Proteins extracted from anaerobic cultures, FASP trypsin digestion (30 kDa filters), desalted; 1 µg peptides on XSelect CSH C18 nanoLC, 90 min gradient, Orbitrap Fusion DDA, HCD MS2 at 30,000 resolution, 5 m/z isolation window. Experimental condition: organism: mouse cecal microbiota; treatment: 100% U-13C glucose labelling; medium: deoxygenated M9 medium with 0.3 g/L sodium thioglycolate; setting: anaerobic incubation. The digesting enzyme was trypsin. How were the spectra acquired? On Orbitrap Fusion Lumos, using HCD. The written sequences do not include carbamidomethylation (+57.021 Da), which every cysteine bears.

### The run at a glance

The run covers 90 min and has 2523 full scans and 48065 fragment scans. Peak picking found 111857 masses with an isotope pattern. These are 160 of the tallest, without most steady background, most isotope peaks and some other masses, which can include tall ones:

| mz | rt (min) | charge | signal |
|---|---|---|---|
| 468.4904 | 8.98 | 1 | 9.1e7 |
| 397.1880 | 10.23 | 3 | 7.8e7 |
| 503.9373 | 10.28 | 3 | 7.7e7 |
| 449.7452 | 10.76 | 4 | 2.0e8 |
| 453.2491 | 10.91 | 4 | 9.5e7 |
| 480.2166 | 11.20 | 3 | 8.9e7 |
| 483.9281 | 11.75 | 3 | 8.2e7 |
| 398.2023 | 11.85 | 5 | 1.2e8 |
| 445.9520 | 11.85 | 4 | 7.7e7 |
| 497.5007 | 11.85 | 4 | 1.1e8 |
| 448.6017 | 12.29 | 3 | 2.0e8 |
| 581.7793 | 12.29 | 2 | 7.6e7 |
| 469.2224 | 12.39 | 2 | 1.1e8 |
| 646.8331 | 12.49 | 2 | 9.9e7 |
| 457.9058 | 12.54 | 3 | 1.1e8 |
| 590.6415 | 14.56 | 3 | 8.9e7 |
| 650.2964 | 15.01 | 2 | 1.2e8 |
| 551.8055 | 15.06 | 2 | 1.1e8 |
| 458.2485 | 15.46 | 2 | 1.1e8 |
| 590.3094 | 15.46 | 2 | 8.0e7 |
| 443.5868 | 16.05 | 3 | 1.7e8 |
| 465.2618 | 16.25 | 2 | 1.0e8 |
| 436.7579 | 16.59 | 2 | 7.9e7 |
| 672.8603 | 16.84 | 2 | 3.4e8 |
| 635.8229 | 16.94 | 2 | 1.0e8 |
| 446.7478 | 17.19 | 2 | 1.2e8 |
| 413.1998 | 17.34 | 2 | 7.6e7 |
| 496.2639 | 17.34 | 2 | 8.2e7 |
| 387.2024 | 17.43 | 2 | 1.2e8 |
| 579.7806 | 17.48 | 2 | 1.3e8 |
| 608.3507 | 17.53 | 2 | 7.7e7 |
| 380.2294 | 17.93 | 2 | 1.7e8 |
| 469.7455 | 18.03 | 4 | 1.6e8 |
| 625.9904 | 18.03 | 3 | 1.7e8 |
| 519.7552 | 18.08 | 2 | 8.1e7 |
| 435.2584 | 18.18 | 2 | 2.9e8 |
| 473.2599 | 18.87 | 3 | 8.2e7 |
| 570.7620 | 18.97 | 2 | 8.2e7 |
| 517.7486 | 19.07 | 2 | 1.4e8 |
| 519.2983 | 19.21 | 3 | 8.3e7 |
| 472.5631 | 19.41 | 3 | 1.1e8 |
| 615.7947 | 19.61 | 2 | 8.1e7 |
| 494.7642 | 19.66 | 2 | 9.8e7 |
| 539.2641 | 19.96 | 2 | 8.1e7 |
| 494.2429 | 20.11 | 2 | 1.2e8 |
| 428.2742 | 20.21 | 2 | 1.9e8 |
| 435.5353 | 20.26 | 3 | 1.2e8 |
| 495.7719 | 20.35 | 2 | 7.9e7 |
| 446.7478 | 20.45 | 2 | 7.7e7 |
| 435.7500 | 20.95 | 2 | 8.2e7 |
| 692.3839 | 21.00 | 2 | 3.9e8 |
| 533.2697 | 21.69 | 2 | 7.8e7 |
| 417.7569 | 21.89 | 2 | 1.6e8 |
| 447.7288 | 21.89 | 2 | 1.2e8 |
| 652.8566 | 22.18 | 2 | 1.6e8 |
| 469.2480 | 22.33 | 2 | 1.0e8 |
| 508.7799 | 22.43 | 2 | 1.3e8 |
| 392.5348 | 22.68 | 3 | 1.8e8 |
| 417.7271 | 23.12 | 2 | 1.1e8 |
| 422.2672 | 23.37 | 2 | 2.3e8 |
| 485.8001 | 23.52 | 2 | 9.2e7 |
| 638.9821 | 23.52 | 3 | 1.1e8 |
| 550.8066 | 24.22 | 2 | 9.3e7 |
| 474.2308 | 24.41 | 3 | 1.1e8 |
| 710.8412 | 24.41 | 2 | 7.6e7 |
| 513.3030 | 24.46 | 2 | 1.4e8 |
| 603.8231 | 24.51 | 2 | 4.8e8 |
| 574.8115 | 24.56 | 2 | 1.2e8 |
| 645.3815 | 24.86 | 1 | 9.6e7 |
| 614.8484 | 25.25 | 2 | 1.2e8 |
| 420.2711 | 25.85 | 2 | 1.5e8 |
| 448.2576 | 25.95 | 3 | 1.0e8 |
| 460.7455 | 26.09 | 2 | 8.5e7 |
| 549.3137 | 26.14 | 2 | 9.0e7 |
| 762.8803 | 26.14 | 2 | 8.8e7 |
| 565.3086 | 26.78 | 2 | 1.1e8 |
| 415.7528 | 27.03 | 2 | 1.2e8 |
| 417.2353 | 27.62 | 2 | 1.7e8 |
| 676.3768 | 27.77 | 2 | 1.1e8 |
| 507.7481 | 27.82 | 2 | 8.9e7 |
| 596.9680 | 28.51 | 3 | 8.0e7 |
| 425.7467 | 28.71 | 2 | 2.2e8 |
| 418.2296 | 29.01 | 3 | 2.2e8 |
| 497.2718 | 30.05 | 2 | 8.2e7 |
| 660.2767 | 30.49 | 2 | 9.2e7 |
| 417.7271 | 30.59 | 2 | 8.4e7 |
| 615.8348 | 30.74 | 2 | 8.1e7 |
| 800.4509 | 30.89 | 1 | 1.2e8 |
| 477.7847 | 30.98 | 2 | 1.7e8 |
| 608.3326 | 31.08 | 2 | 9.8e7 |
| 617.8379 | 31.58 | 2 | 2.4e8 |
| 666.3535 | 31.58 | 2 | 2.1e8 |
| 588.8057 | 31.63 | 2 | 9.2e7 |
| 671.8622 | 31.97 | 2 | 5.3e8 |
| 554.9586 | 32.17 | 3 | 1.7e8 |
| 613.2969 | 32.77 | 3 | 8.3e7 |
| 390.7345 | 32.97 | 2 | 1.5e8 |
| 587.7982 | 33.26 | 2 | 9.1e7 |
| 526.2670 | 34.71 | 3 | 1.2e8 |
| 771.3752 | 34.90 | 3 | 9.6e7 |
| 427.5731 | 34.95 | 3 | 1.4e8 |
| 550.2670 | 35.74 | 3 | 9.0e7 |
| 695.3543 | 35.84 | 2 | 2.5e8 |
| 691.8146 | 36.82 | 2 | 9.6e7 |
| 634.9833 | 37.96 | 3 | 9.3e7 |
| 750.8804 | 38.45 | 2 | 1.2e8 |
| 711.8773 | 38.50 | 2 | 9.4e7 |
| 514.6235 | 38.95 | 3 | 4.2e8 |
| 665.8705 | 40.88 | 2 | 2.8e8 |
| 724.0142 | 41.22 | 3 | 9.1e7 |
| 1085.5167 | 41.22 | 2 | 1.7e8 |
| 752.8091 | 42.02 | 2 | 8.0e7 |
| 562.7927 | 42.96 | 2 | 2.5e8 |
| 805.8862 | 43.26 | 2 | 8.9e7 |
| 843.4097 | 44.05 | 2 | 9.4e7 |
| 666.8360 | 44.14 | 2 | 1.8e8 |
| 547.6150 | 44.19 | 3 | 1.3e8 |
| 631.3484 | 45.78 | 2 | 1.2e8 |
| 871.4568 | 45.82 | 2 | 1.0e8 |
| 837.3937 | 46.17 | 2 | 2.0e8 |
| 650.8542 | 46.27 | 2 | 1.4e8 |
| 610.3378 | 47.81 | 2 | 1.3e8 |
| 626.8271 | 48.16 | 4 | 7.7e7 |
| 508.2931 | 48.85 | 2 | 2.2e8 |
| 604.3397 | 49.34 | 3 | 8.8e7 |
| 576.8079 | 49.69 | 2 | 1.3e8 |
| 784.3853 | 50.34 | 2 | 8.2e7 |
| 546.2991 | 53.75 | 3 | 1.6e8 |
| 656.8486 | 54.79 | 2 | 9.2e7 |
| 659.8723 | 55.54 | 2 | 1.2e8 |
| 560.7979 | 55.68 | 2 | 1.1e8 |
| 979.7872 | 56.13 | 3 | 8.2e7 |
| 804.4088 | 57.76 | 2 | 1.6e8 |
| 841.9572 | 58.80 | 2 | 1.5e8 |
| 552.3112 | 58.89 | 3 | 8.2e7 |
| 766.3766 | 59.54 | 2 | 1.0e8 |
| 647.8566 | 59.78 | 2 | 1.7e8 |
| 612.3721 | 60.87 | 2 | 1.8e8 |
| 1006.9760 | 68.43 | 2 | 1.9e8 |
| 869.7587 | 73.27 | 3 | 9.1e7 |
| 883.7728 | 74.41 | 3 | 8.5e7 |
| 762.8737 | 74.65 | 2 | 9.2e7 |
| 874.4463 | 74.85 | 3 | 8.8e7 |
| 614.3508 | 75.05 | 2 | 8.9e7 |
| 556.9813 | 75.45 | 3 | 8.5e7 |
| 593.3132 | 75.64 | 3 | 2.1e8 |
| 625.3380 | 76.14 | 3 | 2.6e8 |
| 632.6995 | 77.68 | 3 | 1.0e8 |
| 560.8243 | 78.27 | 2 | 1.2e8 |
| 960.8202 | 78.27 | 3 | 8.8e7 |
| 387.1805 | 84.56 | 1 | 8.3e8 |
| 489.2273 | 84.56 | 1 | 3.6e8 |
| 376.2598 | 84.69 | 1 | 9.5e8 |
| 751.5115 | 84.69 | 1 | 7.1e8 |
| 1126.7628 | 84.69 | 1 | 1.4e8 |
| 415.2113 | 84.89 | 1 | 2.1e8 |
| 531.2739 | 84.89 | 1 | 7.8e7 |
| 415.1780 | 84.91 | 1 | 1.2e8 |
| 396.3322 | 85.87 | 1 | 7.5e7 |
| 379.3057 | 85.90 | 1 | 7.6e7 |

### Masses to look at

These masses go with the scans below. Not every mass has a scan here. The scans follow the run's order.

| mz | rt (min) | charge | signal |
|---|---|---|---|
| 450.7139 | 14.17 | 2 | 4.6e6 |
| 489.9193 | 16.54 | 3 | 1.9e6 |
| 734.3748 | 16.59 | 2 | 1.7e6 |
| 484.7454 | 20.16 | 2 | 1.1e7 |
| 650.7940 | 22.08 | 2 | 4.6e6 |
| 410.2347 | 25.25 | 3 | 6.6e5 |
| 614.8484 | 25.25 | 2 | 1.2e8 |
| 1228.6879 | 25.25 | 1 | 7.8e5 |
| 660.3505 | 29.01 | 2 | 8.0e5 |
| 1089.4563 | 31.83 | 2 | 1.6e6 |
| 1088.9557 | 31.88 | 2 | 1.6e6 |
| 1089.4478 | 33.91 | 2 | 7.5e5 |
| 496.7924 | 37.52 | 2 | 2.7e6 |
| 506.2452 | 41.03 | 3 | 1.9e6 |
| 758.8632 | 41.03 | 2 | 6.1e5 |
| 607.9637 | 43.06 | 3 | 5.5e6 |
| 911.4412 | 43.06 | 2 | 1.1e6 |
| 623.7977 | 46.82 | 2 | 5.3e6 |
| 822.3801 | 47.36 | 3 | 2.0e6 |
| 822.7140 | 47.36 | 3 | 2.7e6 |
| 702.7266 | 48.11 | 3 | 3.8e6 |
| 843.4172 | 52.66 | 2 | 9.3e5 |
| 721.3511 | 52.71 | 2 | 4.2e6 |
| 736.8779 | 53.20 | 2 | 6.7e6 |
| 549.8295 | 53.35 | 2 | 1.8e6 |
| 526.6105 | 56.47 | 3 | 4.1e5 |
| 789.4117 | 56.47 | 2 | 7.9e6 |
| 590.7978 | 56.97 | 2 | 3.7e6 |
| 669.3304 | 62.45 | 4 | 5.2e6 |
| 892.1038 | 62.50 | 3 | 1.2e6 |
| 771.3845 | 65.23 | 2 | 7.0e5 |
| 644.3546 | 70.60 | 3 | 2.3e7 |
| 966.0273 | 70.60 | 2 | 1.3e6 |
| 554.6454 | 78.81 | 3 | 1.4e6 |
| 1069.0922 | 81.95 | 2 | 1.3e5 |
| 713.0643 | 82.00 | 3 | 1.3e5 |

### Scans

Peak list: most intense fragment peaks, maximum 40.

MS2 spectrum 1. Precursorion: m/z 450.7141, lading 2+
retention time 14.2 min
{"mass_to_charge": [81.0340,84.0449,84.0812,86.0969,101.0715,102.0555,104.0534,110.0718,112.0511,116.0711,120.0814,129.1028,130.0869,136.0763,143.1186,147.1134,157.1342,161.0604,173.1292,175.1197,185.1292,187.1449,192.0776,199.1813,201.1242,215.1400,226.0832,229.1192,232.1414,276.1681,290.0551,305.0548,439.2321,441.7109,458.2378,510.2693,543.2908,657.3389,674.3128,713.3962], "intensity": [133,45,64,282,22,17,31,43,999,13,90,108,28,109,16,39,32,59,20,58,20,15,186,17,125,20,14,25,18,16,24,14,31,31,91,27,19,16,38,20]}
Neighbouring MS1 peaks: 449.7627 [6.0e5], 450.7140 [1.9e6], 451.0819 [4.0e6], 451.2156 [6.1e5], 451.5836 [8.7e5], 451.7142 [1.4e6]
Peak identities:
* 175.12 = y1 +R
* 276.17 = y2 +T
* 439.23 = y3 +Y
* 510.27 = y4 +A
* 657.34 = y5 +F
* 226.08 = b2-H2O
* 101.07 = a1
* 441.71 = precursor-H2O^2+
* 84.04 = Imm-Q-NH3
* 120.08 = Imm-F
* 136.08 = Imm-Y
First choice: QDFAYTR (confidence 0.90)

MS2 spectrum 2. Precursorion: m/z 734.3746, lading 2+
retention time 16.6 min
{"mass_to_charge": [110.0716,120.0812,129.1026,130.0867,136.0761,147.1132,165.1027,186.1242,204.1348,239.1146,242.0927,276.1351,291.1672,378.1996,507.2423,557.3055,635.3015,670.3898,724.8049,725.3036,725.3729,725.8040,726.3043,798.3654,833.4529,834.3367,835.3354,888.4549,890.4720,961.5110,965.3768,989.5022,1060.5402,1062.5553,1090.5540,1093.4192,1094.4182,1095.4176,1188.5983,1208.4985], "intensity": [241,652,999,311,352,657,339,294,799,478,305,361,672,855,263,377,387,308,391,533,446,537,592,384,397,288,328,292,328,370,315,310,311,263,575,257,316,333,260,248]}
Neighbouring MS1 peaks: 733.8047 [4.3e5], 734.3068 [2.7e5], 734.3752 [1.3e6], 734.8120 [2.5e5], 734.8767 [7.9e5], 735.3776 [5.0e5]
Peak identities:
* 147.11 = y1 +K
* 204.13 = y2 +G
* 291.17 = y3 +S
* 378.20 = y4 +S
* 507.24 = y5 +E
* 635.30 = y7 +GA
* 798.37 = y8 +Y
* 557.31 = b5
* 670.39 = b6 +I
* 833.45 = b7 +Y
* 890.47 = b8 +G
* 961.51 = b9 +A
* 1090.55 = b10 +E
* 129.10 = y1-H2O
* 130.09 = y1-NH3
* 186.12 = y2-H2O
* 1062.56 = a10
* 725.37 = precursor-H2O^2+
* 136.08 = Imm-Y
First choice: GRITEIYGAESSGK (confidence 0.99)

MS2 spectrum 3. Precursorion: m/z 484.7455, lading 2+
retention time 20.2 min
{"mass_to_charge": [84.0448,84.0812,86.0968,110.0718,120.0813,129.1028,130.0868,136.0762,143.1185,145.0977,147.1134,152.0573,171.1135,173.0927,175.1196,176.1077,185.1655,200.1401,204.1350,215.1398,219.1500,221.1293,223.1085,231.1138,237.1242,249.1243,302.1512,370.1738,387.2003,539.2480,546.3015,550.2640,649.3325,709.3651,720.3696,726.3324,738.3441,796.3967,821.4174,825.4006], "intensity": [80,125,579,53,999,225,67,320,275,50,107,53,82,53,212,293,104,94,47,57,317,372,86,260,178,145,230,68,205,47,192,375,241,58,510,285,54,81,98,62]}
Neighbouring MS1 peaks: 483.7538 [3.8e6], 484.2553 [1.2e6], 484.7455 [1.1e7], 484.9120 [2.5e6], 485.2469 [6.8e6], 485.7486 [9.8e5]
Peak identities:
* 175.12 = y1 +R
* 387.20 = y3 +PD
* 550.26 = y4 +Y
* 649.33 = y5 +V
* 720.37 = y6 +A
* 821.42 = y7 +T
* 249.12 = b2 +FT
* 370.17 = y3-NH3
* 231.11 = b2-H2O
* 302.15 = b3-H2O
* 221.13 = a2
* 143.12 = AV-CO internal
* 145.10 = TA-CO internal
* 171.11 = AV internal
* 173.09 = TA internal
* 120.08 = Imm-F
* 136.08 = Imm-Y
First choice: FTAVYPDR (confidence 0.99)

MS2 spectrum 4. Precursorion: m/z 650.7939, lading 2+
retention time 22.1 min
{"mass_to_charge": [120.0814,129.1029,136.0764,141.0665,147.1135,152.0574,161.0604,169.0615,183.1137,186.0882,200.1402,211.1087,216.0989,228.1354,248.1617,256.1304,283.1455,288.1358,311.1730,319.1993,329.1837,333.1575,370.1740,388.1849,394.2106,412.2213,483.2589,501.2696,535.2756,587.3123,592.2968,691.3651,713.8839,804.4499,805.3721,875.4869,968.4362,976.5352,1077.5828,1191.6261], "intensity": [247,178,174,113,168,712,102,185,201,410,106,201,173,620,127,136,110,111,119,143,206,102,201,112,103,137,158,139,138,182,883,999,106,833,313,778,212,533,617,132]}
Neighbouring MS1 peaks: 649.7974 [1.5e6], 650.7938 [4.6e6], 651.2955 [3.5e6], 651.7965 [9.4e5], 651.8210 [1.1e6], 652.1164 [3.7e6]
Peak identities:
* 147.11 = y1 +K
* 805.37 = y7
* 968.44 = y8 +Y
* 186.09 = b2 +AN
* 333.16 = b3 +F
* 129.10 = y1-H2O
* 169.06 = b2-NH3
* 120.08 = Imm-F
* 136.08 = Imm-Y
First choice: ANFYNDNDSLK (confidence 0.90)

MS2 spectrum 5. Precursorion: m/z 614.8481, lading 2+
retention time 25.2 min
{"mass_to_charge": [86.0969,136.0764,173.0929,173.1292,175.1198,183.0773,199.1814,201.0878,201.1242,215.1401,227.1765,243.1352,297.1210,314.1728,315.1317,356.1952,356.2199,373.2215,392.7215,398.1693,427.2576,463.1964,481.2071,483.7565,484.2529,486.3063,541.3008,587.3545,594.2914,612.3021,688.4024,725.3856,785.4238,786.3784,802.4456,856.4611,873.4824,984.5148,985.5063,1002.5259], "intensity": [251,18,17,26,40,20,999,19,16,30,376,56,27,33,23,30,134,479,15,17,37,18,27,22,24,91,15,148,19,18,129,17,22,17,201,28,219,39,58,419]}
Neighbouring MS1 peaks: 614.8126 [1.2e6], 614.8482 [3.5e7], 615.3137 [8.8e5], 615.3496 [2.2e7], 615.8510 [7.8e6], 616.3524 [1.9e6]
Peak identities:
* 175.12 = y1 +R
* 373.22 = y3 +PT
* 486.31 = y4 +I
* 587.35 = y5 +T
* 688.40 = y6 +T
* 802.45 = y7 +N
* 873.48 = y8 +A
* 1002.53 = y9 +E
* 227.18 = b2 +LI
* 356.22 = b3 +E
* 427.26 = b4 +A
* 541.30 = b5 +N
* 356.20 = y3-NH3
* 785.42 = y7-NH3
* 392.72 = y7-H2O^2+
* 856.46 = y8-NH3
* 984.51 = y9-H2O
* 985.51 = y9-NH3
* 725.39 = b7-H2O
* 199.18 = a2
* 173.09 = EA-CO internal
* 183.08 = EA-H2O internal
* 201.09 = EA internal
* 215.14 = TI internal
* 243.14 = IE internal
* 297.12 = EAN-H2O internal
* 314.17 = IEA internal
* 315.13 = EAN internal
* 86.10 = Imm-L/I
First choice: LIEANTTIPTR (confidence 0.99)

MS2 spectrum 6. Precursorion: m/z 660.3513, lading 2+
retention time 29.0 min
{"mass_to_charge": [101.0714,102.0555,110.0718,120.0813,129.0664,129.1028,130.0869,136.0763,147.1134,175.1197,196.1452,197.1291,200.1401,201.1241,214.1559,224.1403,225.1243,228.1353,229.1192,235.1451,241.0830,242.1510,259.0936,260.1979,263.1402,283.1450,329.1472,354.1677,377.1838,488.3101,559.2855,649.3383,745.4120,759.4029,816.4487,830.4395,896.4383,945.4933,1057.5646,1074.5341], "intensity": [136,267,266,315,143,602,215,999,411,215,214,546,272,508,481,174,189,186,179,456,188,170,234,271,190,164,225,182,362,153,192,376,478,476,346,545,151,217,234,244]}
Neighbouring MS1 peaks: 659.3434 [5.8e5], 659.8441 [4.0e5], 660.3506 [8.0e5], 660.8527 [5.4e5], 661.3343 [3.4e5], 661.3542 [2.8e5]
Peak identities:
* 175.12 = y1 +R
* 559.29 = y5
* 759.40 = y7 +VT
* 830.44 = y8 +A
* 1057.56 = y10 +NL
* 263.14 = b2 +YV
* 377.18 = b3 +N
* 235.15 = a2
* 102.06 = Imm-E
* 136.08 = Imm-Y
First choice: YVNLAVTPEGTR (confidence 0.99)

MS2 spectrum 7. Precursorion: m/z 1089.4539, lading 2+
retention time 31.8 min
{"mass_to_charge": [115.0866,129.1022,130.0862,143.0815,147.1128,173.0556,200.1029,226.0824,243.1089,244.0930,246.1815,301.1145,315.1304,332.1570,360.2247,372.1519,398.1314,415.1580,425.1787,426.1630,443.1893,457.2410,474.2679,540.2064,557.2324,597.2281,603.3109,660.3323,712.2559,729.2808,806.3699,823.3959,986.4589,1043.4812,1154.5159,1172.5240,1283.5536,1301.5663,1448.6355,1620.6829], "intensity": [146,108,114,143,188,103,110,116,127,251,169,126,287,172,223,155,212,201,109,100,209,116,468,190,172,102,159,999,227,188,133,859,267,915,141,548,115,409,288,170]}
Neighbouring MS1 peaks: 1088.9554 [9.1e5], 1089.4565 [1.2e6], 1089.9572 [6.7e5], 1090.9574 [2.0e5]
Peak identities:
* 147.11 = y1 +K
* 246.18 = y2 +V
* 360.22 = y3 +N
* 474.27 = y4 +N
* 603.31 = y5 +E
* 660.33 = y6 +G
* 823.40 = y7 +Y
* 986.46 = y8 +Y
* 1043.48 = y9 +G
* 1172.52 = y10 +E
* 1301.57 = y11 +E
* 1448.64 = y12 +F
* 1620.68 = y14 +GD
* 143.08 = b2 +AA
* 200.10 = b3 +G
* 315.13 = b4 +D
* 443.19 = b5 +Q
* 557.23 = b6 +N
* 729.28 = b8 +GD
* 129.10 = y1-H2O
* 130.09 = y1-NH3
* 457.24 = y4-NH3
* 806.37 = y7-NH3
* 1154.52 = y10-H2O
* 1283.55 = y11-H2O
* 425.18 = b5-H2O
* 426.16 = b5-NH3
* 540.21 = b6-NH3
* 597.23 = b7-NH3
* 712.26 = b8-NH3
* 115.09 = a2
* 173.06 = GD internal
* 243.11 = QN internal
* 244.09 = DQ internal
* 301.11 = GDQ internal
* 372.15 = AGDQ internal
* 415.16 = GDQN internal
First choice: AAGDQNGDFEEGYYGENNVK selected as M+1 (confidence 0.99)

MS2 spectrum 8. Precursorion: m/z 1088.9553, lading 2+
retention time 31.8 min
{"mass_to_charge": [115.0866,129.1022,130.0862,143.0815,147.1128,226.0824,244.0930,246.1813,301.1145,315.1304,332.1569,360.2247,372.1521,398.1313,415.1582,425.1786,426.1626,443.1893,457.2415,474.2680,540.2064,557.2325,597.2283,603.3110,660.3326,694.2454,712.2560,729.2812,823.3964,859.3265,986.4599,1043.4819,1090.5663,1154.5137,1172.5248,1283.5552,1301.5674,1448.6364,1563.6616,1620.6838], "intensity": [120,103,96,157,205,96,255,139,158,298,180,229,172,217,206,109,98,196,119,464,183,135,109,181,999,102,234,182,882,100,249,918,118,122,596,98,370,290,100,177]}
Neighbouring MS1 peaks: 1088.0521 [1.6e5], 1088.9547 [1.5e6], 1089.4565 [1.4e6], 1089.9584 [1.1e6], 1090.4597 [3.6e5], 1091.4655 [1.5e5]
Peak identities:
* 147.11 = y1 +K
* 246.18 = y2 +V
* 360.22 = y3 +N
* 474.27 = y4 +N
* 603.31 = y5 +E
* 660.33 = y6 +G
* 823.40 = y7 +Y
* 986.46 = y8 +Y
* 1043.48 = y9 +G
* 1172.52 = y10 +E
* 1301.57 = y11 +E
* 1448.64 = y12 +F
* 1563.66 = y13 +D
* 1620.68 = y14 +G
* 143.08 = b2 +AA
* 315.13 = b4 +GD
* 443.19 = b5 +Q
* 557.23 = b6 +N
* 729.28 = b8 +GD
* 129.10 = y1-H2O
* 130.09 = y1-NH3
* 457.24 = y4-NH3
* 1154.51 = y10-H2O
* 1283.56 = y11-H2O
* 425.18 = b5-H2O
* 426.16 = b5-NH3
* 540.21 = b6-NH3
* 597.23 = b7-NH3
* 712.26 = b8-NH3
* 859.33 = b9-NH3
* 115.09 = a2
* 244.09 = DQ internal
* 301.11 = GDQ internal
* 372.15 = AGDQ internal
* 415.16 = GDQN internal
First choice: AAGDQNGDFEEGYYGENNVK (confidence 0.99)

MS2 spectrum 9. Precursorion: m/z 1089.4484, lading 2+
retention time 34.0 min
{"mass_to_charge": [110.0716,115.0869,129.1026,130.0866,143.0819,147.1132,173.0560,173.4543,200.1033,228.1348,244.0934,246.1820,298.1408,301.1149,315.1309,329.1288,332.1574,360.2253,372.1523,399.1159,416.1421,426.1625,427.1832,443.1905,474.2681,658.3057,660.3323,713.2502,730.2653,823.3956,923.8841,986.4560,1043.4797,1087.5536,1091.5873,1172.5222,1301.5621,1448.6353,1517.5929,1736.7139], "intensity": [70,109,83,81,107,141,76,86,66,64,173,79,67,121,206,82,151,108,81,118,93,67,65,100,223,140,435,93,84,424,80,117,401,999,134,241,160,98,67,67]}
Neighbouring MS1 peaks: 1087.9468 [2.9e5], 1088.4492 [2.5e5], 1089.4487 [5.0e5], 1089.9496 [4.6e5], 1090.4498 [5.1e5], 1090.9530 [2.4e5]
Against scan 8, this peptide measures about 0.99 Da heavier. Recurring here: that scan's y4, y6, y7, y8, y9, y10, y11 and y12. Moved by the same mass: that scan's b8 to 730.27.
Peak identities:
* 147.11 = y1 +K
* 246.18 = y2 +V
* 360.23 = y3 +N
* 474.27 = y4 +N
* 660.33 = y6 +GE
* 823.40 = y7 +Y
* 986.46 = y8 +Y
* 1043.48 = y9 +G
* 1172.52 = y10 +E
* 1301.56 = y11 +E
* 1448.64 = y12 +F
* 143.08 = b2 +AA
* 200.10 = b3 +G
* 315.13 = b4 +D
* 443.19 = b5 +Q
* 730.27 = b8 +N[Deamidated]GD
* 129.10 = y1-H2O
* 130.09 = y1-NH3
* 923.88 = y16-NH3^2+
* 426.16 = b5-NH3
* 115.09 = a2
* 173.06 = GD internal
* 244.09 = DQ internal
* 301.11 = GDQ internal
* 372.15 = AGDQ internal
* 416.14 = GDQN[Deamidated] internal
First choice: AAGDQN[Deamidated]GDFEEGYYGENNVK (confidence 0.95)

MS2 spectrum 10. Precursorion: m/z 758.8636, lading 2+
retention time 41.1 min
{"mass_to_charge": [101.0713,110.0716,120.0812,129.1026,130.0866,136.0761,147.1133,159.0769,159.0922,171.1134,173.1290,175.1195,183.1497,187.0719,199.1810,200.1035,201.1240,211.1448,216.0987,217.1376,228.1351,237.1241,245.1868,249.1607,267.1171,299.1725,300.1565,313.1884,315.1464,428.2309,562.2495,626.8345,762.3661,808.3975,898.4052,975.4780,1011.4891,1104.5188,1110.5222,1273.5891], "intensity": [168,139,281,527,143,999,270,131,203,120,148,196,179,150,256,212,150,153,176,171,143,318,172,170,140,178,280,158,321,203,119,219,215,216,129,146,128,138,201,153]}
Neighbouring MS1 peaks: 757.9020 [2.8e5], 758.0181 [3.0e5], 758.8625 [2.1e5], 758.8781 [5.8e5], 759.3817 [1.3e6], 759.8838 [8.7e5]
Peak identities:
* 175.12 = y1 +R
* 898.41 = y7
* 1011.49 = y8 +L
* 217.14 = a2
* 110.07 = Imm-H
* 120.08 = Imm-F
First choice: MLNFLENHDEVR (confidence 0.90)
Likely also present: DALLENVTVDENGK (2+), giving y1 147.11, b2 187.07, b3 300.16, y5 562.25, y7 762.37, y9 975.48, y10 1104.52

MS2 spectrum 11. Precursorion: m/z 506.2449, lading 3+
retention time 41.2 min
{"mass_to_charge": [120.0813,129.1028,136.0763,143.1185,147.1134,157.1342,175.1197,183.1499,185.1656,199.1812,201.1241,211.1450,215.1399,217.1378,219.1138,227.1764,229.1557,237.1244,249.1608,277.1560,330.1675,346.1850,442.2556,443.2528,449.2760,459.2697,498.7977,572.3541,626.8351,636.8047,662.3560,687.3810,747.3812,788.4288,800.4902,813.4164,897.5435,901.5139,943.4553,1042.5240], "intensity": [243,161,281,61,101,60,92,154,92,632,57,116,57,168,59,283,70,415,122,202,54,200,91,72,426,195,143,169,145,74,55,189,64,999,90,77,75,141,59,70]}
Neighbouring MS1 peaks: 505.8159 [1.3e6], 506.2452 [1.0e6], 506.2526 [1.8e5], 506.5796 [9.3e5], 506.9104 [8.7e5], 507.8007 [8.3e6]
Peak identities:
* 175.12 = y1 +R
* 636.80 = y10^2+
* 217.14 = a2
* 120.08 = Imm-F
First choice: MLNFLENHDEVR (confidence 0.60); alternatively something unlisted (confidence 0.40)

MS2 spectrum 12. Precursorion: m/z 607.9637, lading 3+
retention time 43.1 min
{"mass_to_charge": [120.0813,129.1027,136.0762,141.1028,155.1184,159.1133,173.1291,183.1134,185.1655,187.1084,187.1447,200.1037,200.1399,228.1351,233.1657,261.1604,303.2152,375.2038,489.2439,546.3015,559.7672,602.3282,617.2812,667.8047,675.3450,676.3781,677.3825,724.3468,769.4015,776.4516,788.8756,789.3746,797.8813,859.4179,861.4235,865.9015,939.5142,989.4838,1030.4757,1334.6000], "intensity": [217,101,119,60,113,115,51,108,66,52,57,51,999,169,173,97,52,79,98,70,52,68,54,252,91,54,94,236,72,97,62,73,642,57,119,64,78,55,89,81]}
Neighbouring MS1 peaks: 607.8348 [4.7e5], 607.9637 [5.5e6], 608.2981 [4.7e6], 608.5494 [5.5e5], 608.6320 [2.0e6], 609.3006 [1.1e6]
Peak identities:
* 303.22 = y2 +RK
* 546.30 = y4 +NE
* 675.35 = y5 +E
* 861.42 = y6 +W
* 989.48 = y7 +Q
* 559.77 = y8^2+ +E
* 617.28 = y9^2+ +D
* 1334.60 = y10 +T
* 667.80 = y10^2+
* 724.35 = y11^2+ +L
* 797.88 = y12^2+ +F
* 228.14 = b2 +NI
* 375.20 = b3 +F
* 129.10 = y1-H2O
* 788.88 = y12-H2O^2+
* 789.37 = y12-NH3^2+
* 200.14 = a2
* 233.17 = IF-CO internal
* 261.16 = IF internal
* 120.08 = Imm-F
First choice: NIFLTDEQWENERK (confidence 0.99)

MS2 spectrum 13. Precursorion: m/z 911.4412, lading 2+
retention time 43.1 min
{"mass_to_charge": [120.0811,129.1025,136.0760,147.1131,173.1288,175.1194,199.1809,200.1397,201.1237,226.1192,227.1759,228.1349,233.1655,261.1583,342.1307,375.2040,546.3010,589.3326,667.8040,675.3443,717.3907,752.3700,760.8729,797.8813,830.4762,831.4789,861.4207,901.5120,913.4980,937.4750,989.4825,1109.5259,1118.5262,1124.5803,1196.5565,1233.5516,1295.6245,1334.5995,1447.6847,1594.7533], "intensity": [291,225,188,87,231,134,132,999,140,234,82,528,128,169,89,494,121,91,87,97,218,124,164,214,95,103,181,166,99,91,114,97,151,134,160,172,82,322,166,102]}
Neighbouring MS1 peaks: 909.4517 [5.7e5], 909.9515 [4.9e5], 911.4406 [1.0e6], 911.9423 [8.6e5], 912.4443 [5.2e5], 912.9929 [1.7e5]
The same neutral mass as scan 12, in a different charge state and at about the same time. The peaks in common include that scan's b3, y4, y5, y6, y7, y10, y10^2+ and y12^2+.
Peak identities:
* 147.11 = y1 +K
* 546.30 = y4 +NER
* 675.34 = y5 +E
* 861.42 = y6 +W
* 989.48 = y7 +Q
* 1118.53 = y8 +E
* 1233.55 = y9 +D
* 1334.60 = y10 +T
* 667.80 = y10^2+
* 1447.68 = y11 +L
* 1594.75 = y12 +F
* 797.88 = y12^2+
* 228.13 = b2 +NI
* 375.20 = b3 +F
* 589.33 = b5 +LT
* 129.10 = y1-H2O
* 200.14 = a2
* 233.17 = IF-CO internal
* 261.16 = IF internal
* 120.08 = Imm-F
First choice: NIFLTDEQWENERK (confidence 0.99)

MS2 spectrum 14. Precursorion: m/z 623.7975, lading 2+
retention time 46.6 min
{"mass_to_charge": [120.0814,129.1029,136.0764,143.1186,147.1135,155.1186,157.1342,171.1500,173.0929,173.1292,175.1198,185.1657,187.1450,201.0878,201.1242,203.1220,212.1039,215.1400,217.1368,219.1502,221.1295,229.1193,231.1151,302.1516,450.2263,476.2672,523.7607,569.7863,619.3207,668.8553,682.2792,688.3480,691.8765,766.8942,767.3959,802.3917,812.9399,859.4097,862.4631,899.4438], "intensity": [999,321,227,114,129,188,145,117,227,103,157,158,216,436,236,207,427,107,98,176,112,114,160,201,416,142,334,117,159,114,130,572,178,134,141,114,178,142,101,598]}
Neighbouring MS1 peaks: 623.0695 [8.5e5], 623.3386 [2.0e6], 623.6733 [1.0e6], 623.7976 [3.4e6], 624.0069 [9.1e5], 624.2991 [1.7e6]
Peak identities:
* 175.12 = y1 +R
* 476.27 = y4 +GML
* 688.35 = y6 +PD
* 802.39 = y7 +N
* 899.44 = y8 +P
* 450.23 = y8^2+
* 523.76 = y9^2+ +F
* 201.09 = b2 +AE
* 173.09 = a2
* 212.10 = PN internal
* 120.08 = Imm-F
First choice: AEFPNPDGMLR (confidence 0.99)

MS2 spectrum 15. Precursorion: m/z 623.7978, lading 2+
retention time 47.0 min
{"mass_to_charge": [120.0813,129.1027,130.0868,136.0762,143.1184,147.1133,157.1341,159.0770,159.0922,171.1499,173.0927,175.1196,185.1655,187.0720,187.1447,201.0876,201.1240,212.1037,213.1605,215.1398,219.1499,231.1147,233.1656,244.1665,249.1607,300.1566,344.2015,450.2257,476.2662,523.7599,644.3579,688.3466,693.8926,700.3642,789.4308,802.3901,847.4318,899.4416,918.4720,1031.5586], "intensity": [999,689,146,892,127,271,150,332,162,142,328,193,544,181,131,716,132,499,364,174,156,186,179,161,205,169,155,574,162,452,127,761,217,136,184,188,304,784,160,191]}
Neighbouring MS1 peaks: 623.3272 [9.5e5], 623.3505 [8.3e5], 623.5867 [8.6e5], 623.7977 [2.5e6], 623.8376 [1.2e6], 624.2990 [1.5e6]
The same precursor as scan 14 and at about the same time. Shared peaks include that scan's b2, y1, y4, y6, y7, y8, y8^2+ and y9^2+.
Peak identities:
* 175.12 = y1 +R
* 476.27 = y4 +GML
* 688.35 = y6 +PD
* 802.39 = y7 +N
* 899.44 = y8 +P
* 450.23 = y8^2+
* 523.76 = y9^2+ +F
* 201.09 = b2 +AE
* 173.09 = a2
* 212.10 = PN internal
* 120.08 = Imm-F
First choice: AEFPNPDGMLR (confidence 0.99)

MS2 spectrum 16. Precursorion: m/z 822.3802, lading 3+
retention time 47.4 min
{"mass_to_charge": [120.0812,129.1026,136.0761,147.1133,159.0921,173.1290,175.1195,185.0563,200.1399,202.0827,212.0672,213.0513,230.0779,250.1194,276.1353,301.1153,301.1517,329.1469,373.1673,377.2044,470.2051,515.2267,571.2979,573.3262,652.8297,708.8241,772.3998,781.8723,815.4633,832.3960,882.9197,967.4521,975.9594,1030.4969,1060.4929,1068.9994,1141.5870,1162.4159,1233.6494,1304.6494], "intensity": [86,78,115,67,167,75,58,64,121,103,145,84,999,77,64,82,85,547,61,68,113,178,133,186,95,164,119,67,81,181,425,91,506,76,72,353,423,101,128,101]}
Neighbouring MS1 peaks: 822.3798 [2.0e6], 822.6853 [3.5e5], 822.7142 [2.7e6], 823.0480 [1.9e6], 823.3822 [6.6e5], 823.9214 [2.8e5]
Peak identities:
* 147.11 = y1 +K
* 377.20 = y3 +TE
* 573.33 = y5 +PV
* 815.46 = y7 +NK
* 1141.59 = y10 +PND
* 571.30 = y10^2+
* 1304.65 = y11 +Y
* 652.83 = y11^2+
* 781.87 = y13^2+ +EE
* 832.40 = y14^2+ +T
* 882.92 = y15^2+ +T
* 975.96 = y16^2+ +W
* 1069.00 = y17^2+ +W
* 230.08 = b2 +DN
* 329.15 = b3 +V
* 515.23 = b4 +W
* 129.10 = y1-H2O
* 967.45 = y16-NH3^2+
* 1060.49 = y17-NH3^2+
* 212.07 = b2-H2O
* 213.05 = b2-NH3
* 202.08 = a2
* 301.15 = a3
* 373.17 = WW internal
* 136.08 = Imm-Y
* 159.09 = Imm-W
First choice: DNVWWTTEEYPNDNKPVTEK (confidence 0.99)

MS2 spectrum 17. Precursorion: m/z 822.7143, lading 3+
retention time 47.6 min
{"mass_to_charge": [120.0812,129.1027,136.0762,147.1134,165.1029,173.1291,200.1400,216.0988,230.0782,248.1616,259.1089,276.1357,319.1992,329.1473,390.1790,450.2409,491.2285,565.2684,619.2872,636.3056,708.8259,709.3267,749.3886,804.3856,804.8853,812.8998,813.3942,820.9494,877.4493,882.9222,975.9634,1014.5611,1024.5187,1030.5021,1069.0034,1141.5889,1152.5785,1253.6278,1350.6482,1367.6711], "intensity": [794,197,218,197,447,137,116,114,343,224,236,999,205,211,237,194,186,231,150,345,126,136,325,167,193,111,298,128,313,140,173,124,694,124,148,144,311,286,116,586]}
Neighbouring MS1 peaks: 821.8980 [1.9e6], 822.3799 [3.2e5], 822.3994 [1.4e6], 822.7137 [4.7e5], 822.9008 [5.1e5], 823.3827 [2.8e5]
Peak identities:
* 147.11 = y1 +K
* 1141.59 = y10
* 882.92 = y15^2+
* 975.96 = y16^2+ +W
* 1069.00 = y17^2+ +W
* 230.08 = b2 +DN
* 329.15 = b3 +V
* 129.10 = y1-H2O
* 136.08 = Imm-Y
First choice: DNVWWTTEEYPNDNKPVTEK selected as M+1 (confidence 0.90)

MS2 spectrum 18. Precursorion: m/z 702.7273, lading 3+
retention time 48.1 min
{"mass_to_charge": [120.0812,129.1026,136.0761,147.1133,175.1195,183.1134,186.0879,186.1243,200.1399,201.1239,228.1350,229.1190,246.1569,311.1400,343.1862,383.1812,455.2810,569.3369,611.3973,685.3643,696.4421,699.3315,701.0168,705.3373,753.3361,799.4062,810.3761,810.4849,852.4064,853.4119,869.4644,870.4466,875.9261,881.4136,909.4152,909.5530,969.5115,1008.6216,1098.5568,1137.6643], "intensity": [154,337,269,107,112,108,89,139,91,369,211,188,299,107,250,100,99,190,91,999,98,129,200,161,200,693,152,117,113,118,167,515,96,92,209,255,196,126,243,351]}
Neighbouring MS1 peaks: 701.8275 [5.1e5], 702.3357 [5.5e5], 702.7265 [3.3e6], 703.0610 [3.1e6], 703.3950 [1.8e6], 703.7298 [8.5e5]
Peak identities:
* 175.12 = y1 +R
* 246.16 = y2 +A
* 685.36 = y6
* 343.19 = y6^2+
* 799.41 = y7 +N
* 870.45 = y8 +A
* 969.51 = y9 +V
* 1098.56 = y10 +E
* 696.44 = b6
* 810.48 = b7 +N
* 909.55 = b8 +V
* 455.28 = b8^2+
* 1008.62 = b9 +V
* 1137.66 = b10 +E
* 569.34 = b10^2+
* 853.41 = y8-NH3
* 186.09 = AN internal
* 200.14 = NI-CO internal
* 201.12 = VE-CO internal
* 228.14 = NI internal
* 229.12 = VE internal
First choice: VKNIQINVVEVANPNLDAR (confidence 0.99)

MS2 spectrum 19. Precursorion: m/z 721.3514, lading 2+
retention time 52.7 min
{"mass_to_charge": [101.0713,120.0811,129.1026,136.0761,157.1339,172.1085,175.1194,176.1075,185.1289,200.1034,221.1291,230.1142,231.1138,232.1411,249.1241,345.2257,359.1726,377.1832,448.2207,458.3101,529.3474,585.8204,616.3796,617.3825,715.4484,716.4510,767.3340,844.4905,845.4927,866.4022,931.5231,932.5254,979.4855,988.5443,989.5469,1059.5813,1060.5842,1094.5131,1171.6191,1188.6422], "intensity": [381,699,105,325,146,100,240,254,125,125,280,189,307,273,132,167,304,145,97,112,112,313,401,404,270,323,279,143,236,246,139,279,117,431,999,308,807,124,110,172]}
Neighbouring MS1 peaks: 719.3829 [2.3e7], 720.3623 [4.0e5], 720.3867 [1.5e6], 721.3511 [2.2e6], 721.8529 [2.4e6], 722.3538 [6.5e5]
Peak identities:
* 175.12 = y1 +R
* 767.33 = y6
* 866.40 = y7 +V
* 979.49 = y8 +L
* 1094.51 = y9 +D
* 185.13 = b2 +LA
* 157.13 = a2
* 120.08 = Imm-F
* 136.08 = Imm-Y
First choice: LAYDLVNESFDR (confidence 0.99)

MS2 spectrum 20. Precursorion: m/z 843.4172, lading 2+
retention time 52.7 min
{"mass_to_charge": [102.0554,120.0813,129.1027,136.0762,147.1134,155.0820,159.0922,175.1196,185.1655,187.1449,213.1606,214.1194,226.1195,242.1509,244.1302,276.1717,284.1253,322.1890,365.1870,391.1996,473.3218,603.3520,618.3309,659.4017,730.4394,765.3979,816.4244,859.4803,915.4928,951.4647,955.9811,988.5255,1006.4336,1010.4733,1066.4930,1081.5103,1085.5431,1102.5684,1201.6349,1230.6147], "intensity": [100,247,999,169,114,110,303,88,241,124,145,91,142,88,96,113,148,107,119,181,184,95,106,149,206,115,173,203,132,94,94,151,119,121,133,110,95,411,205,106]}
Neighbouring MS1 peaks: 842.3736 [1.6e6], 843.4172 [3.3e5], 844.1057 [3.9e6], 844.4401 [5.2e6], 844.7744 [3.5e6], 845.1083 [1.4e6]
Peak identities:
* 175.12 = y1 +R
* 322.19 = y2 +F
* 1010.47 = y9
* 1081.51 = y10 +A
* 213.16 = b2 +VL
* 185.17 = a2
* 120.08 = Imm-F
* 136.08 = Imm-Y
First choice: VLASYAAGFTGNPDFR (confidence 0.90)
Likely also present: FKDVLQQNGAEVVNEEAWGLRK (3+), giving y1 147.11, b2 276.17, b3 391.20, y4 473.32, b5 603.35, y5 659.40, y6 730.44, y7 859.48, y8 988.53, y9 1102.57, y10 1201.63, b11 1230.61

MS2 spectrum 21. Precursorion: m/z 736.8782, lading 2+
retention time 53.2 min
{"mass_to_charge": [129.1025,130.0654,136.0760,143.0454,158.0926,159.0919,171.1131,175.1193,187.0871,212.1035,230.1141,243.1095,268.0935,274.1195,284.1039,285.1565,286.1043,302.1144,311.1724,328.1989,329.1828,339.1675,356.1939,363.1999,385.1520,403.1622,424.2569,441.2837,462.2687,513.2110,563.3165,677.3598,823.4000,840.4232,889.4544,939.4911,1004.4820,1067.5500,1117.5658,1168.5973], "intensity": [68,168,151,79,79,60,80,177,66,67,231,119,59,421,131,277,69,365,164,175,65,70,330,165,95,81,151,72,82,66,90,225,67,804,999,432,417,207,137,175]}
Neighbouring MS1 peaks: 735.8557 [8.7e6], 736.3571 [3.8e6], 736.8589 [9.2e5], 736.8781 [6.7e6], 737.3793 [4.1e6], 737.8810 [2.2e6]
Peak identities:
* 175.12 = y1 +R
* 889.45 = y7
* 1004.48 = y8 +D
* 1117.57 = y9 +I
* 171.11 = b2 +LG
* 285.16 = b3 +N
* 356.19 = b4 +A
* 158.09 = y1-NH3
* 339.17 = b4-NH3
* 328.20 = a4
* 243.11 = GNA internal
First choice: LGNAIDPFNNLER (confidence 0.99)

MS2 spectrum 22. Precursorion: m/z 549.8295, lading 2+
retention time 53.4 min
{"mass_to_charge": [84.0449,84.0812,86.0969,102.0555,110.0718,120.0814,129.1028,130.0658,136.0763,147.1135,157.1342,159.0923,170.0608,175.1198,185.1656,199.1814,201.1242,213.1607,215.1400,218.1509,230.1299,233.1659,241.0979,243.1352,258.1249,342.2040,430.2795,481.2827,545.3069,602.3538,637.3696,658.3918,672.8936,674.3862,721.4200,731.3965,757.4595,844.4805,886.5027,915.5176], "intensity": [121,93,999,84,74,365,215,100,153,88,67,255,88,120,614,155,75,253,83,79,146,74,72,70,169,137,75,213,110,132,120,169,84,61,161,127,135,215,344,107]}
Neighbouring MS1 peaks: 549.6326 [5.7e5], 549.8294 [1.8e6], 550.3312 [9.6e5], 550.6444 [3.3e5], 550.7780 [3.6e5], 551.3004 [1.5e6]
Peak identities:
* 175.12 = y1 +R
* 430.28 = y4 +LAA
* 545.31 = y5 +D
* 658.39 = y6 +L
* 757.46 = y7 +V
* 886.50 = y8 +E
* 213.16 = b2 +VI
* 342.20 = b3 +E
* 185.17 = a2
* 215.14 = IE-CO internal
* 243.14 = IE internal
* 84.04 = Imm-E-H2O
* 86.10 = Imm-L/I
* 102.06 = Imm-E
First choice: VIEVLDLAAR (confidence 0.99)

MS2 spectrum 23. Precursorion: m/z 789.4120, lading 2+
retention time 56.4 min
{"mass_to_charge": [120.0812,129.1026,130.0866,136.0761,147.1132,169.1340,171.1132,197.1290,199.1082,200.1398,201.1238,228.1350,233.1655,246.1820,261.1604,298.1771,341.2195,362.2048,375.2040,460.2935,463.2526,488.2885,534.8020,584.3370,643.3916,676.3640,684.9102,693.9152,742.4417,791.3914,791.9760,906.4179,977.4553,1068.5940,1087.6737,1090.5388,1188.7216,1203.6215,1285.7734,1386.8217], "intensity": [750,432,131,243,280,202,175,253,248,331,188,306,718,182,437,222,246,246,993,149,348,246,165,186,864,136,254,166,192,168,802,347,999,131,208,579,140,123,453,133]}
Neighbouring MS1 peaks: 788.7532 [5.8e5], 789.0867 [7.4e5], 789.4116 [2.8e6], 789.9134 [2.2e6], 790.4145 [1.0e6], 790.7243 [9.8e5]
Peak identities:
* 147.11 = y1 +K
* 362.20 = y3 +SQ
* 463.25 = y4 +T
* 676.36 = y6 +NV
* 791.39 = y7 +D
* 906.42 = y8 +N[Deamidated]
* 977.46 = y9 +A
* 1090.54 = y10 +L
* 1203.62 = y11 +L
* 261.16 = b2 +FL
* 375.20 = b3 +N
* 488.29 = b4 +L
* 129.10 = y1-H2O
* 130.09 = y1-NH3
* 233.17 = a2
* 460.29 = a4
* 200.14 = LN-CO internal
* 201.12 = VT internal
* 228.14 = LN internal
* 341.22 = LNL internal
* 120.08 = Imm-F
First choice: FLNLLAN[Deamidated]DNVTSQK (confidence 0.99)

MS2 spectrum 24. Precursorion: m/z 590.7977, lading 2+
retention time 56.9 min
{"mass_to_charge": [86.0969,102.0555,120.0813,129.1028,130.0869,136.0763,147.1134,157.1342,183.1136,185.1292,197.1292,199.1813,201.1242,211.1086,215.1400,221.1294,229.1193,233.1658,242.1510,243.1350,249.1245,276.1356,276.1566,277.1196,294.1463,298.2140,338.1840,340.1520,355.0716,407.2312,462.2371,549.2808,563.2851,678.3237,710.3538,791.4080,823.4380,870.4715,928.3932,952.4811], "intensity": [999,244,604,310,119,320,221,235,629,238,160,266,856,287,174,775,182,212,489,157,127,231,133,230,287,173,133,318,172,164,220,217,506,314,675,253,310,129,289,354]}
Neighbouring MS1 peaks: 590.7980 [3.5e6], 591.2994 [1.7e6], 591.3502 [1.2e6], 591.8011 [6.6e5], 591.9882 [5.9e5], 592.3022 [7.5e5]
Peak identities:
* 147.11 = y1 +K
* 276.16 = y2 +E
* 462.24 = y3 +W
* 563.29 = y4 +T
* 710.35 = y5 +F
* 823.44 = y6 +L
* 952.48 = y7 +E
* 229.12 = b2 +EV
* 129.10 = y1-H2O
* 130.09 = y1-NH3
* 211.11 = b2-H2O
* 340.15 = b3-H2O
* 102.06 = a1
* 201.12 = a2
* 215.14 = EL-CO internal
* 221.13 = FT-CO internal
* 243.14 = EL internal
* 249.12 = FT internal
* 86.10 = Imm-L/I
* 120.08 = Imm-F
First choice: EVELFTWEK (confidence 0.99)

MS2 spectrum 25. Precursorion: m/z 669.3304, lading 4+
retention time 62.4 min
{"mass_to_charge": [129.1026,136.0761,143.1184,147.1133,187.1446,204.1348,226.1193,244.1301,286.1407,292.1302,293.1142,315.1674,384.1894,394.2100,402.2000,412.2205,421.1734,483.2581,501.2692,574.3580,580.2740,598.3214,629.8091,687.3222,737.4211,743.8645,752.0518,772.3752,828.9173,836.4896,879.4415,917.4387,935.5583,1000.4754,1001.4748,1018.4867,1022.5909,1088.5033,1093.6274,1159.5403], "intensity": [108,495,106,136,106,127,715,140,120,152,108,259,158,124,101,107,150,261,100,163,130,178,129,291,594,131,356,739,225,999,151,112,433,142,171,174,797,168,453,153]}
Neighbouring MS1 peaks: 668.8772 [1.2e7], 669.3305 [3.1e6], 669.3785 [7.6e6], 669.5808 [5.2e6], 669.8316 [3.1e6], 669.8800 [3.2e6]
Peak identities:
* 147.11 = y1 +K
* 204.13 = y2 +G
* 1001.47 = y8
* 1088.50 = y9 +S
* 1159.54 = y10 +A
* 580.27 = y10^2+
* 629.81 = y11^2+ +V
* 687.32 = y12^2+ +D
* 743.86 = y13^2+ +L
* 772.38 = y14^2+ +G
* 828.92 = y15^2+ +I
* 879.44 = y16^2+ +T
* 752.05 = y21^3+
* 292.13 = b3 +AGY
* 421.17 = b4 +E
* 917.44 = b9
* 1018.49 = b10 +T
* 129.10 = y1-H2O
* 1000.48 = b10-H2O
* 286.14 = GLD internal
* 293.11 = YE internal
* 412.22 = EPGK internal
* 598.32 = PGKDVT internal
* 136.08 = Imm-Y
First choice: AGYEPGKDVTIGLDVASSEFYRDGK (confidence 0.99)
Likely also present: GSVASVVYNTLVK (2+), giving b3 244.13, b4 315.17, b5 402.20, b6 501.27, y5 574.36, y6 737.42, y7 836.49, y8 935.56, y9 1022.59, y10 1093.63

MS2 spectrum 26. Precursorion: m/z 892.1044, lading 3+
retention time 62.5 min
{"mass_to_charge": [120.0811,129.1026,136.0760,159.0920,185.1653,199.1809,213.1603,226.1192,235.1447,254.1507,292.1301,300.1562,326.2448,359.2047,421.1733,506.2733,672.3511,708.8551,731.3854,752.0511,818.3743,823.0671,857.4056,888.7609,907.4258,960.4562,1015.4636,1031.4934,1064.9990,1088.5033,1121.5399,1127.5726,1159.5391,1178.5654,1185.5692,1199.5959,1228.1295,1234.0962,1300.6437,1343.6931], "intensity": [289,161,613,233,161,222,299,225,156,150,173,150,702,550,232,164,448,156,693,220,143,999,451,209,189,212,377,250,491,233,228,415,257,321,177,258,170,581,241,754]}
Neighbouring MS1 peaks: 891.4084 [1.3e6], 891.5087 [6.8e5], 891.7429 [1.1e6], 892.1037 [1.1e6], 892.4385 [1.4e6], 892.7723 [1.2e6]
Same neutral mass as scan 25, at another charge and at about the same time. Recurring here: scan 25's b3, b4, y9 and y10.
Peak identities:
* 1088.50 = y9
* 1159.54 = y10 +A
* 1127.57 = y21^2+
* 292.13 = b3 +AGY
* 421.17 = b4 +E
* 818.37 = b8
* 708.86 = b14^2+
* 129.10 = y1-H2O
* 120.08 = Imm-F
* 136.08 = Imm-Y
First choice: AGYEPGKDVTIGLDVASSEFYRDGK (confidence 0.90)
Likely also present: GTLSQMEAPEAQSYFANDPQFPSR (3+), giving y3 359.20, y4 506.27, y6 731.39, y8 960.46, y9 1031.49, y10 1178.57

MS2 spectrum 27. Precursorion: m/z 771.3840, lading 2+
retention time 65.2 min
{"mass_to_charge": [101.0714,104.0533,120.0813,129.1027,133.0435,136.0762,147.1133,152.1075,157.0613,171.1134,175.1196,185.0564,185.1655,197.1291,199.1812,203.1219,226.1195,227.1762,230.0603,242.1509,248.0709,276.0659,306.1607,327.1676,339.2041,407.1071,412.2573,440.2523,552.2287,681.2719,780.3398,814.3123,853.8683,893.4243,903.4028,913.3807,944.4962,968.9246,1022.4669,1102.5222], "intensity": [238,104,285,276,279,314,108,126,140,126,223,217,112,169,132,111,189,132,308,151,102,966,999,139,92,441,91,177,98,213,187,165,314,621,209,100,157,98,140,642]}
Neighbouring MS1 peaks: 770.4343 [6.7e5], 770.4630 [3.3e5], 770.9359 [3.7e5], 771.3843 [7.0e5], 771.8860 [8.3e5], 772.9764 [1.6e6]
Peak identities:
* 175.12 = y1 +R
* 306.16 = y2 +M
* 1102.52 = y10
* 327.17 = b3 +TPQ
* 440.25 = b4 +L
* 171.11 = a2
* 412.26 = a4
* 339.20 = PQL internal
* 101.07 = Imm-Q
* 104.05 = Imm-M
First choice: TPQLPDDLLGDAMR (confidence 0.90)

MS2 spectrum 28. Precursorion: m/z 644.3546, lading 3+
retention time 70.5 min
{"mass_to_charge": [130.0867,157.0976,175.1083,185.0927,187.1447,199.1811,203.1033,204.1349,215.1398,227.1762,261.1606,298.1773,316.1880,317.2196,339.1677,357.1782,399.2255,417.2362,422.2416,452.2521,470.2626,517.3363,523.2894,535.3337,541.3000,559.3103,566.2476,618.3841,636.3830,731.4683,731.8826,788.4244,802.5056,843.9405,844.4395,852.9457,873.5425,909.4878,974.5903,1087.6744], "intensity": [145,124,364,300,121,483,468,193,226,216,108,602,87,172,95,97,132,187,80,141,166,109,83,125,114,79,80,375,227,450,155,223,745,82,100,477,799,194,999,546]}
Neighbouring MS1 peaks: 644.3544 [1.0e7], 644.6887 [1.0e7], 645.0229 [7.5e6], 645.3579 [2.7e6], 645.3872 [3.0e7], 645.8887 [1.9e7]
Peak identities:
* 422.24 = y3 +FQK
* 731.88 = y12^2+
* 788.42 = y13^2+ +L
* 852.95 = y14^2+ +E
* 909.49 = y15^2+ +L
* 227.18 = b2 +IL
* 130.09 = y1-NH3
* 843.94 = y14-H2O^2+
* 844.44 = y14-NH3^2+
* 199.18 = a2
* 339.17 = ELN-H2O internal
* 357.18 = ELN internal
* 470.26 = LELN internal
First choice: ILELNLNEEEKALFQK (confidence 0.90)

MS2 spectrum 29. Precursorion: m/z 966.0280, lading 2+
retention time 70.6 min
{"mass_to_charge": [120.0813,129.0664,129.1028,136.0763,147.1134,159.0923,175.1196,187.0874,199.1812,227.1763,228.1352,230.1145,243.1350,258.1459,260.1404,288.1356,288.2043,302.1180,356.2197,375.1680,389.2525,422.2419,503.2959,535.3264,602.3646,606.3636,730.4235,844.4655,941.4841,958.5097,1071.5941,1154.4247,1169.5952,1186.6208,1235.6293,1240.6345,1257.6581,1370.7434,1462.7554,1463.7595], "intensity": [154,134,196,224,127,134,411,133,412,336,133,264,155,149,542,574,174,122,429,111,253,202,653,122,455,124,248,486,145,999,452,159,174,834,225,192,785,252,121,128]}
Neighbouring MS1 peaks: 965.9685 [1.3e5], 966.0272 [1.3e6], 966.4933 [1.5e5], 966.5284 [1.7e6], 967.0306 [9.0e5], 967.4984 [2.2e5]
Peak identities:
* 147.11 = y1 +K
* 422.24 = y3 +FQ
* 535.33 = y4 +L
* 606.36 = y5 +A
* 1235.63 = y10
* 1462.76 = y12 +NL
* 227.18 = b2 +IL
* 356.22 = b3 +E
* 129.10 = y1-H2O
* 258.15 = y2-NH3
* 199.18 = a2
* 120.08 = Imm-F
* 1463.76 = y12 isotope
First choice: ILELNLNEEEKALFQK (confidence 0.99)

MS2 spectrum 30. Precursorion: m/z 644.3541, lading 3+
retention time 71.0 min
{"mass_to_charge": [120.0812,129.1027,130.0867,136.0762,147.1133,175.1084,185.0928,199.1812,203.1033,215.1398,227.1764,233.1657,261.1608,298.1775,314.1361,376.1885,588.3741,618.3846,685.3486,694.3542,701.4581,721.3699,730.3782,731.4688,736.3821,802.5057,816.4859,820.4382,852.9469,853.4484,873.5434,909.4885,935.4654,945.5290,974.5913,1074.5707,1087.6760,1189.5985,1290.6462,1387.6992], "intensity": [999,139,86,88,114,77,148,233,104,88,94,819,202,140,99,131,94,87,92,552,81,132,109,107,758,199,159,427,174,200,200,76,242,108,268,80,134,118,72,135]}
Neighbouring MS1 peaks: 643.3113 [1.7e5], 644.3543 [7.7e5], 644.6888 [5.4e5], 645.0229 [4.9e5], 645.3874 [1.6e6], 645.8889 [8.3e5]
The same precursor as scan 28 and at about the same time. Shared peaks include scan 28's b2, y14^2+ and y15^2+.
Peak identities:
* 147.11 = y1 +K
* 852.95 = y14^2+
* 909.49 = y15^2+ +L
* 227.18 = b2 +IL
* 129.10 = y1-H2O
* 130.09 = y1-NH3
* 820.44 = b14-NH3^2+
* 199.18 = a2
* 120.08 = Imm-F
* 853.45 = y14^2+ isotope
First choice: ILELNLNEEEKALFQK (confidence 0.60); alternatively something unlisted (confidence 0.40)

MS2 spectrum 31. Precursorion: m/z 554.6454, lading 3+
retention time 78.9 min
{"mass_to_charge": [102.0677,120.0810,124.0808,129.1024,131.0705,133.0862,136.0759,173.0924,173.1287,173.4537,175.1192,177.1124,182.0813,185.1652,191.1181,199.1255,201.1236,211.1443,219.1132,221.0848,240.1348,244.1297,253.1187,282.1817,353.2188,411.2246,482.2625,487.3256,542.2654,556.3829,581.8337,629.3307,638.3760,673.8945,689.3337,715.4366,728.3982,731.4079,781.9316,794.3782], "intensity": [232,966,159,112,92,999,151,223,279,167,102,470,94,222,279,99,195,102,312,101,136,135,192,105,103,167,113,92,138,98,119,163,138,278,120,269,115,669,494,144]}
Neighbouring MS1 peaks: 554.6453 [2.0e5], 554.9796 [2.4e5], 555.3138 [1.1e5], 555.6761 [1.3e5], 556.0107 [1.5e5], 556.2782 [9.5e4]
Peak identities:
* 175.12 = y1 +R
* 581.83 = y9^2+
* 638.38 = y10^2+ +L
* 673.89 = y11^2+ +A
* 731.41 = y12^2+ +D
* 781.93 = y13^2+ +T
* 201.12 = b2 +VT
* 482.26 = b5-H2O
* 173.13 = a2
* 120.08 = Imm-F
First choice: VTDALDEIFTLLRR (confidence 0.90)

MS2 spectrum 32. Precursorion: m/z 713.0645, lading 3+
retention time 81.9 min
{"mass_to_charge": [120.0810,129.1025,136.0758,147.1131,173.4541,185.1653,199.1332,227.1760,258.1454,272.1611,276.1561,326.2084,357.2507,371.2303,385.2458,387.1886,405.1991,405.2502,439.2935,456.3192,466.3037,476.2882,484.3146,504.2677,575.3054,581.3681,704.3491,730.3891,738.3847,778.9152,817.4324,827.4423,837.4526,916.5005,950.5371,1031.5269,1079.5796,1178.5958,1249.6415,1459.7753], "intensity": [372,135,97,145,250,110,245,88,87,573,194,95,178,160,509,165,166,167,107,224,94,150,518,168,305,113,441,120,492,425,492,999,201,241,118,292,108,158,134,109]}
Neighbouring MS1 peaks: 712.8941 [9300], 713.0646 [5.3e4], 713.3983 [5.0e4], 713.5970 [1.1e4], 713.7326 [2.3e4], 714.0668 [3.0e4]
Peak identities:
* 147.11 = y1 +K
* 276.16 = y2 +E
* 405.20 = y3 +E
* 504.27 = y4 +V
* 575.31 = y5 +A
* 704.35 = y6 +E
* 817.43 = y7 +L
* 916.50 = y8 +V
* 1031.53 = y9 +D
* 1178.60 = y10 +F
* 1249.64 = y11 +A
* 1459.78 = y13 +PL
* 730.39 = y13^2+
* 778.92 = y14^2+ +P
* 827.44 = y15^2+ +P
* 272.16 = b3 +TGL
* 385.25 = b4 +L
* 484.31 = b5 +V
* 581.37 = b6 +P
* 129.10 = y1-H2O
* 258.15 = y2-H2O
* 387.19 = y3-H2O
* 466.30 = b5-H2O
* 357.25 = a4
* 456.32 = a5
* 227.18 = LL internal
* 405.25 = PPPL internal
* 476.29 = PPPLA internal
* 120.08 = Imm-F
First choice: TGLLVPPPLAFDVLEAVEEK (confidence 0.99)

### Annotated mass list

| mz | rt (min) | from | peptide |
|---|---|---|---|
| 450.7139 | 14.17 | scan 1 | QDFAYTR |
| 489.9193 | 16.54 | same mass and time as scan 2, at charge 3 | GRITEIYGAESSGK |
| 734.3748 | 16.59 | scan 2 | GRITEIYGAESSGK |
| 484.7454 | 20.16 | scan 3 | FTAVYPDR |
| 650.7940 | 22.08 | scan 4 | ANFYNDNDSLK |
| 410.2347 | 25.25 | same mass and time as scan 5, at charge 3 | LIEANTTIPTR |
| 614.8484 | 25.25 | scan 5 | LIEANTTIPTR |
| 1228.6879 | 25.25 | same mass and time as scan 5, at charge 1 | LIEANTTIPTR |
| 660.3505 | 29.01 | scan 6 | YVNLAVTPEGTR |
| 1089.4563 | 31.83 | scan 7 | AAGDQNGDFEEGYYGENNVK selected as M+1 |
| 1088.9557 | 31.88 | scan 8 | AAGDQNGDFEEGYYGENNVK |
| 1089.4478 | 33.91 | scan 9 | AAGDQN[Deamidated]GDFEEGYYGENNVK |
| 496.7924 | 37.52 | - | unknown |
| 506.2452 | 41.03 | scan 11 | MLNFLENHDEVR (uncertain) |
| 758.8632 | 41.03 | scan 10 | MLNFLENHDEVR |
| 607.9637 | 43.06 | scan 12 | NIFLTDEQWENERK |
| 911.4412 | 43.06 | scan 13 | NIFLTDEQWENERK |
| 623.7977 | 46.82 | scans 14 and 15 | AEFPNPDGMLR |
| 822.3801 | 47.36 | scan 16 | DNVWWTTEEYPNDNKPVTEK |
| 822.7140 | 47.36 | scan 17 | DNVWWTTEEYPNDNKPVTEK selected as M+1 |
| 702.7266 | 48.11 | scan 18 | VKNIQINVVEVANPNLDAR |
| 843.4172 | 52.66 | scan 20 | VLASYAAGFTGNPDFR |
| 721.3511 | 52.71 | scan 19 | LAYDLVNESFDR |
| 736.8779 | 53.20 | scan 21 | LGNAIDPFNNLER |
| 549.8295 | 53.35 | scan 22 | VIEVLDLAAR |
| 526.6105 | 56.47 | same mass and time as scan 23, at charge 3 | FLNLLAN[Deamidated]DNVTSQK |
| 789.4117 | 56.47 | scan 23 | FLNLLAN[Deamidated]DNVTSQK |
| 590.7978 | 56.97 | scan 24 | EVELFTWEK |
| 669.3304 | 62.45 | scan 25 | AGYEPGKDVTIGLDVASSEFYRDGK |
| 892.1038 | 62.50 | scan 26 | AGYEPGKDVTIGLDVASSEFYRDGK |
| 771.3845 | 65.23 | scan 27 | TPQLPDDLLGDAMR |
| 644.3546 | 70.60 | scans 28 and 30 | ILELNLNEEEKALFQK |
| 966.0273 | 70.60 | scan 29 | ILELNLNEEEKALFQK |
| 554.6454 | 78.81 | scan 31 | VTDALDEIFTLLRR |
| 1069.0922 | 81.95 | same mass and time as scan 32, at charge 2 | TGLLVPPPLAFDVLEAVEEK |
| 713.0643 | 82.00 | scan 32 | TGLLVPPPLAFDVLEAVEEK |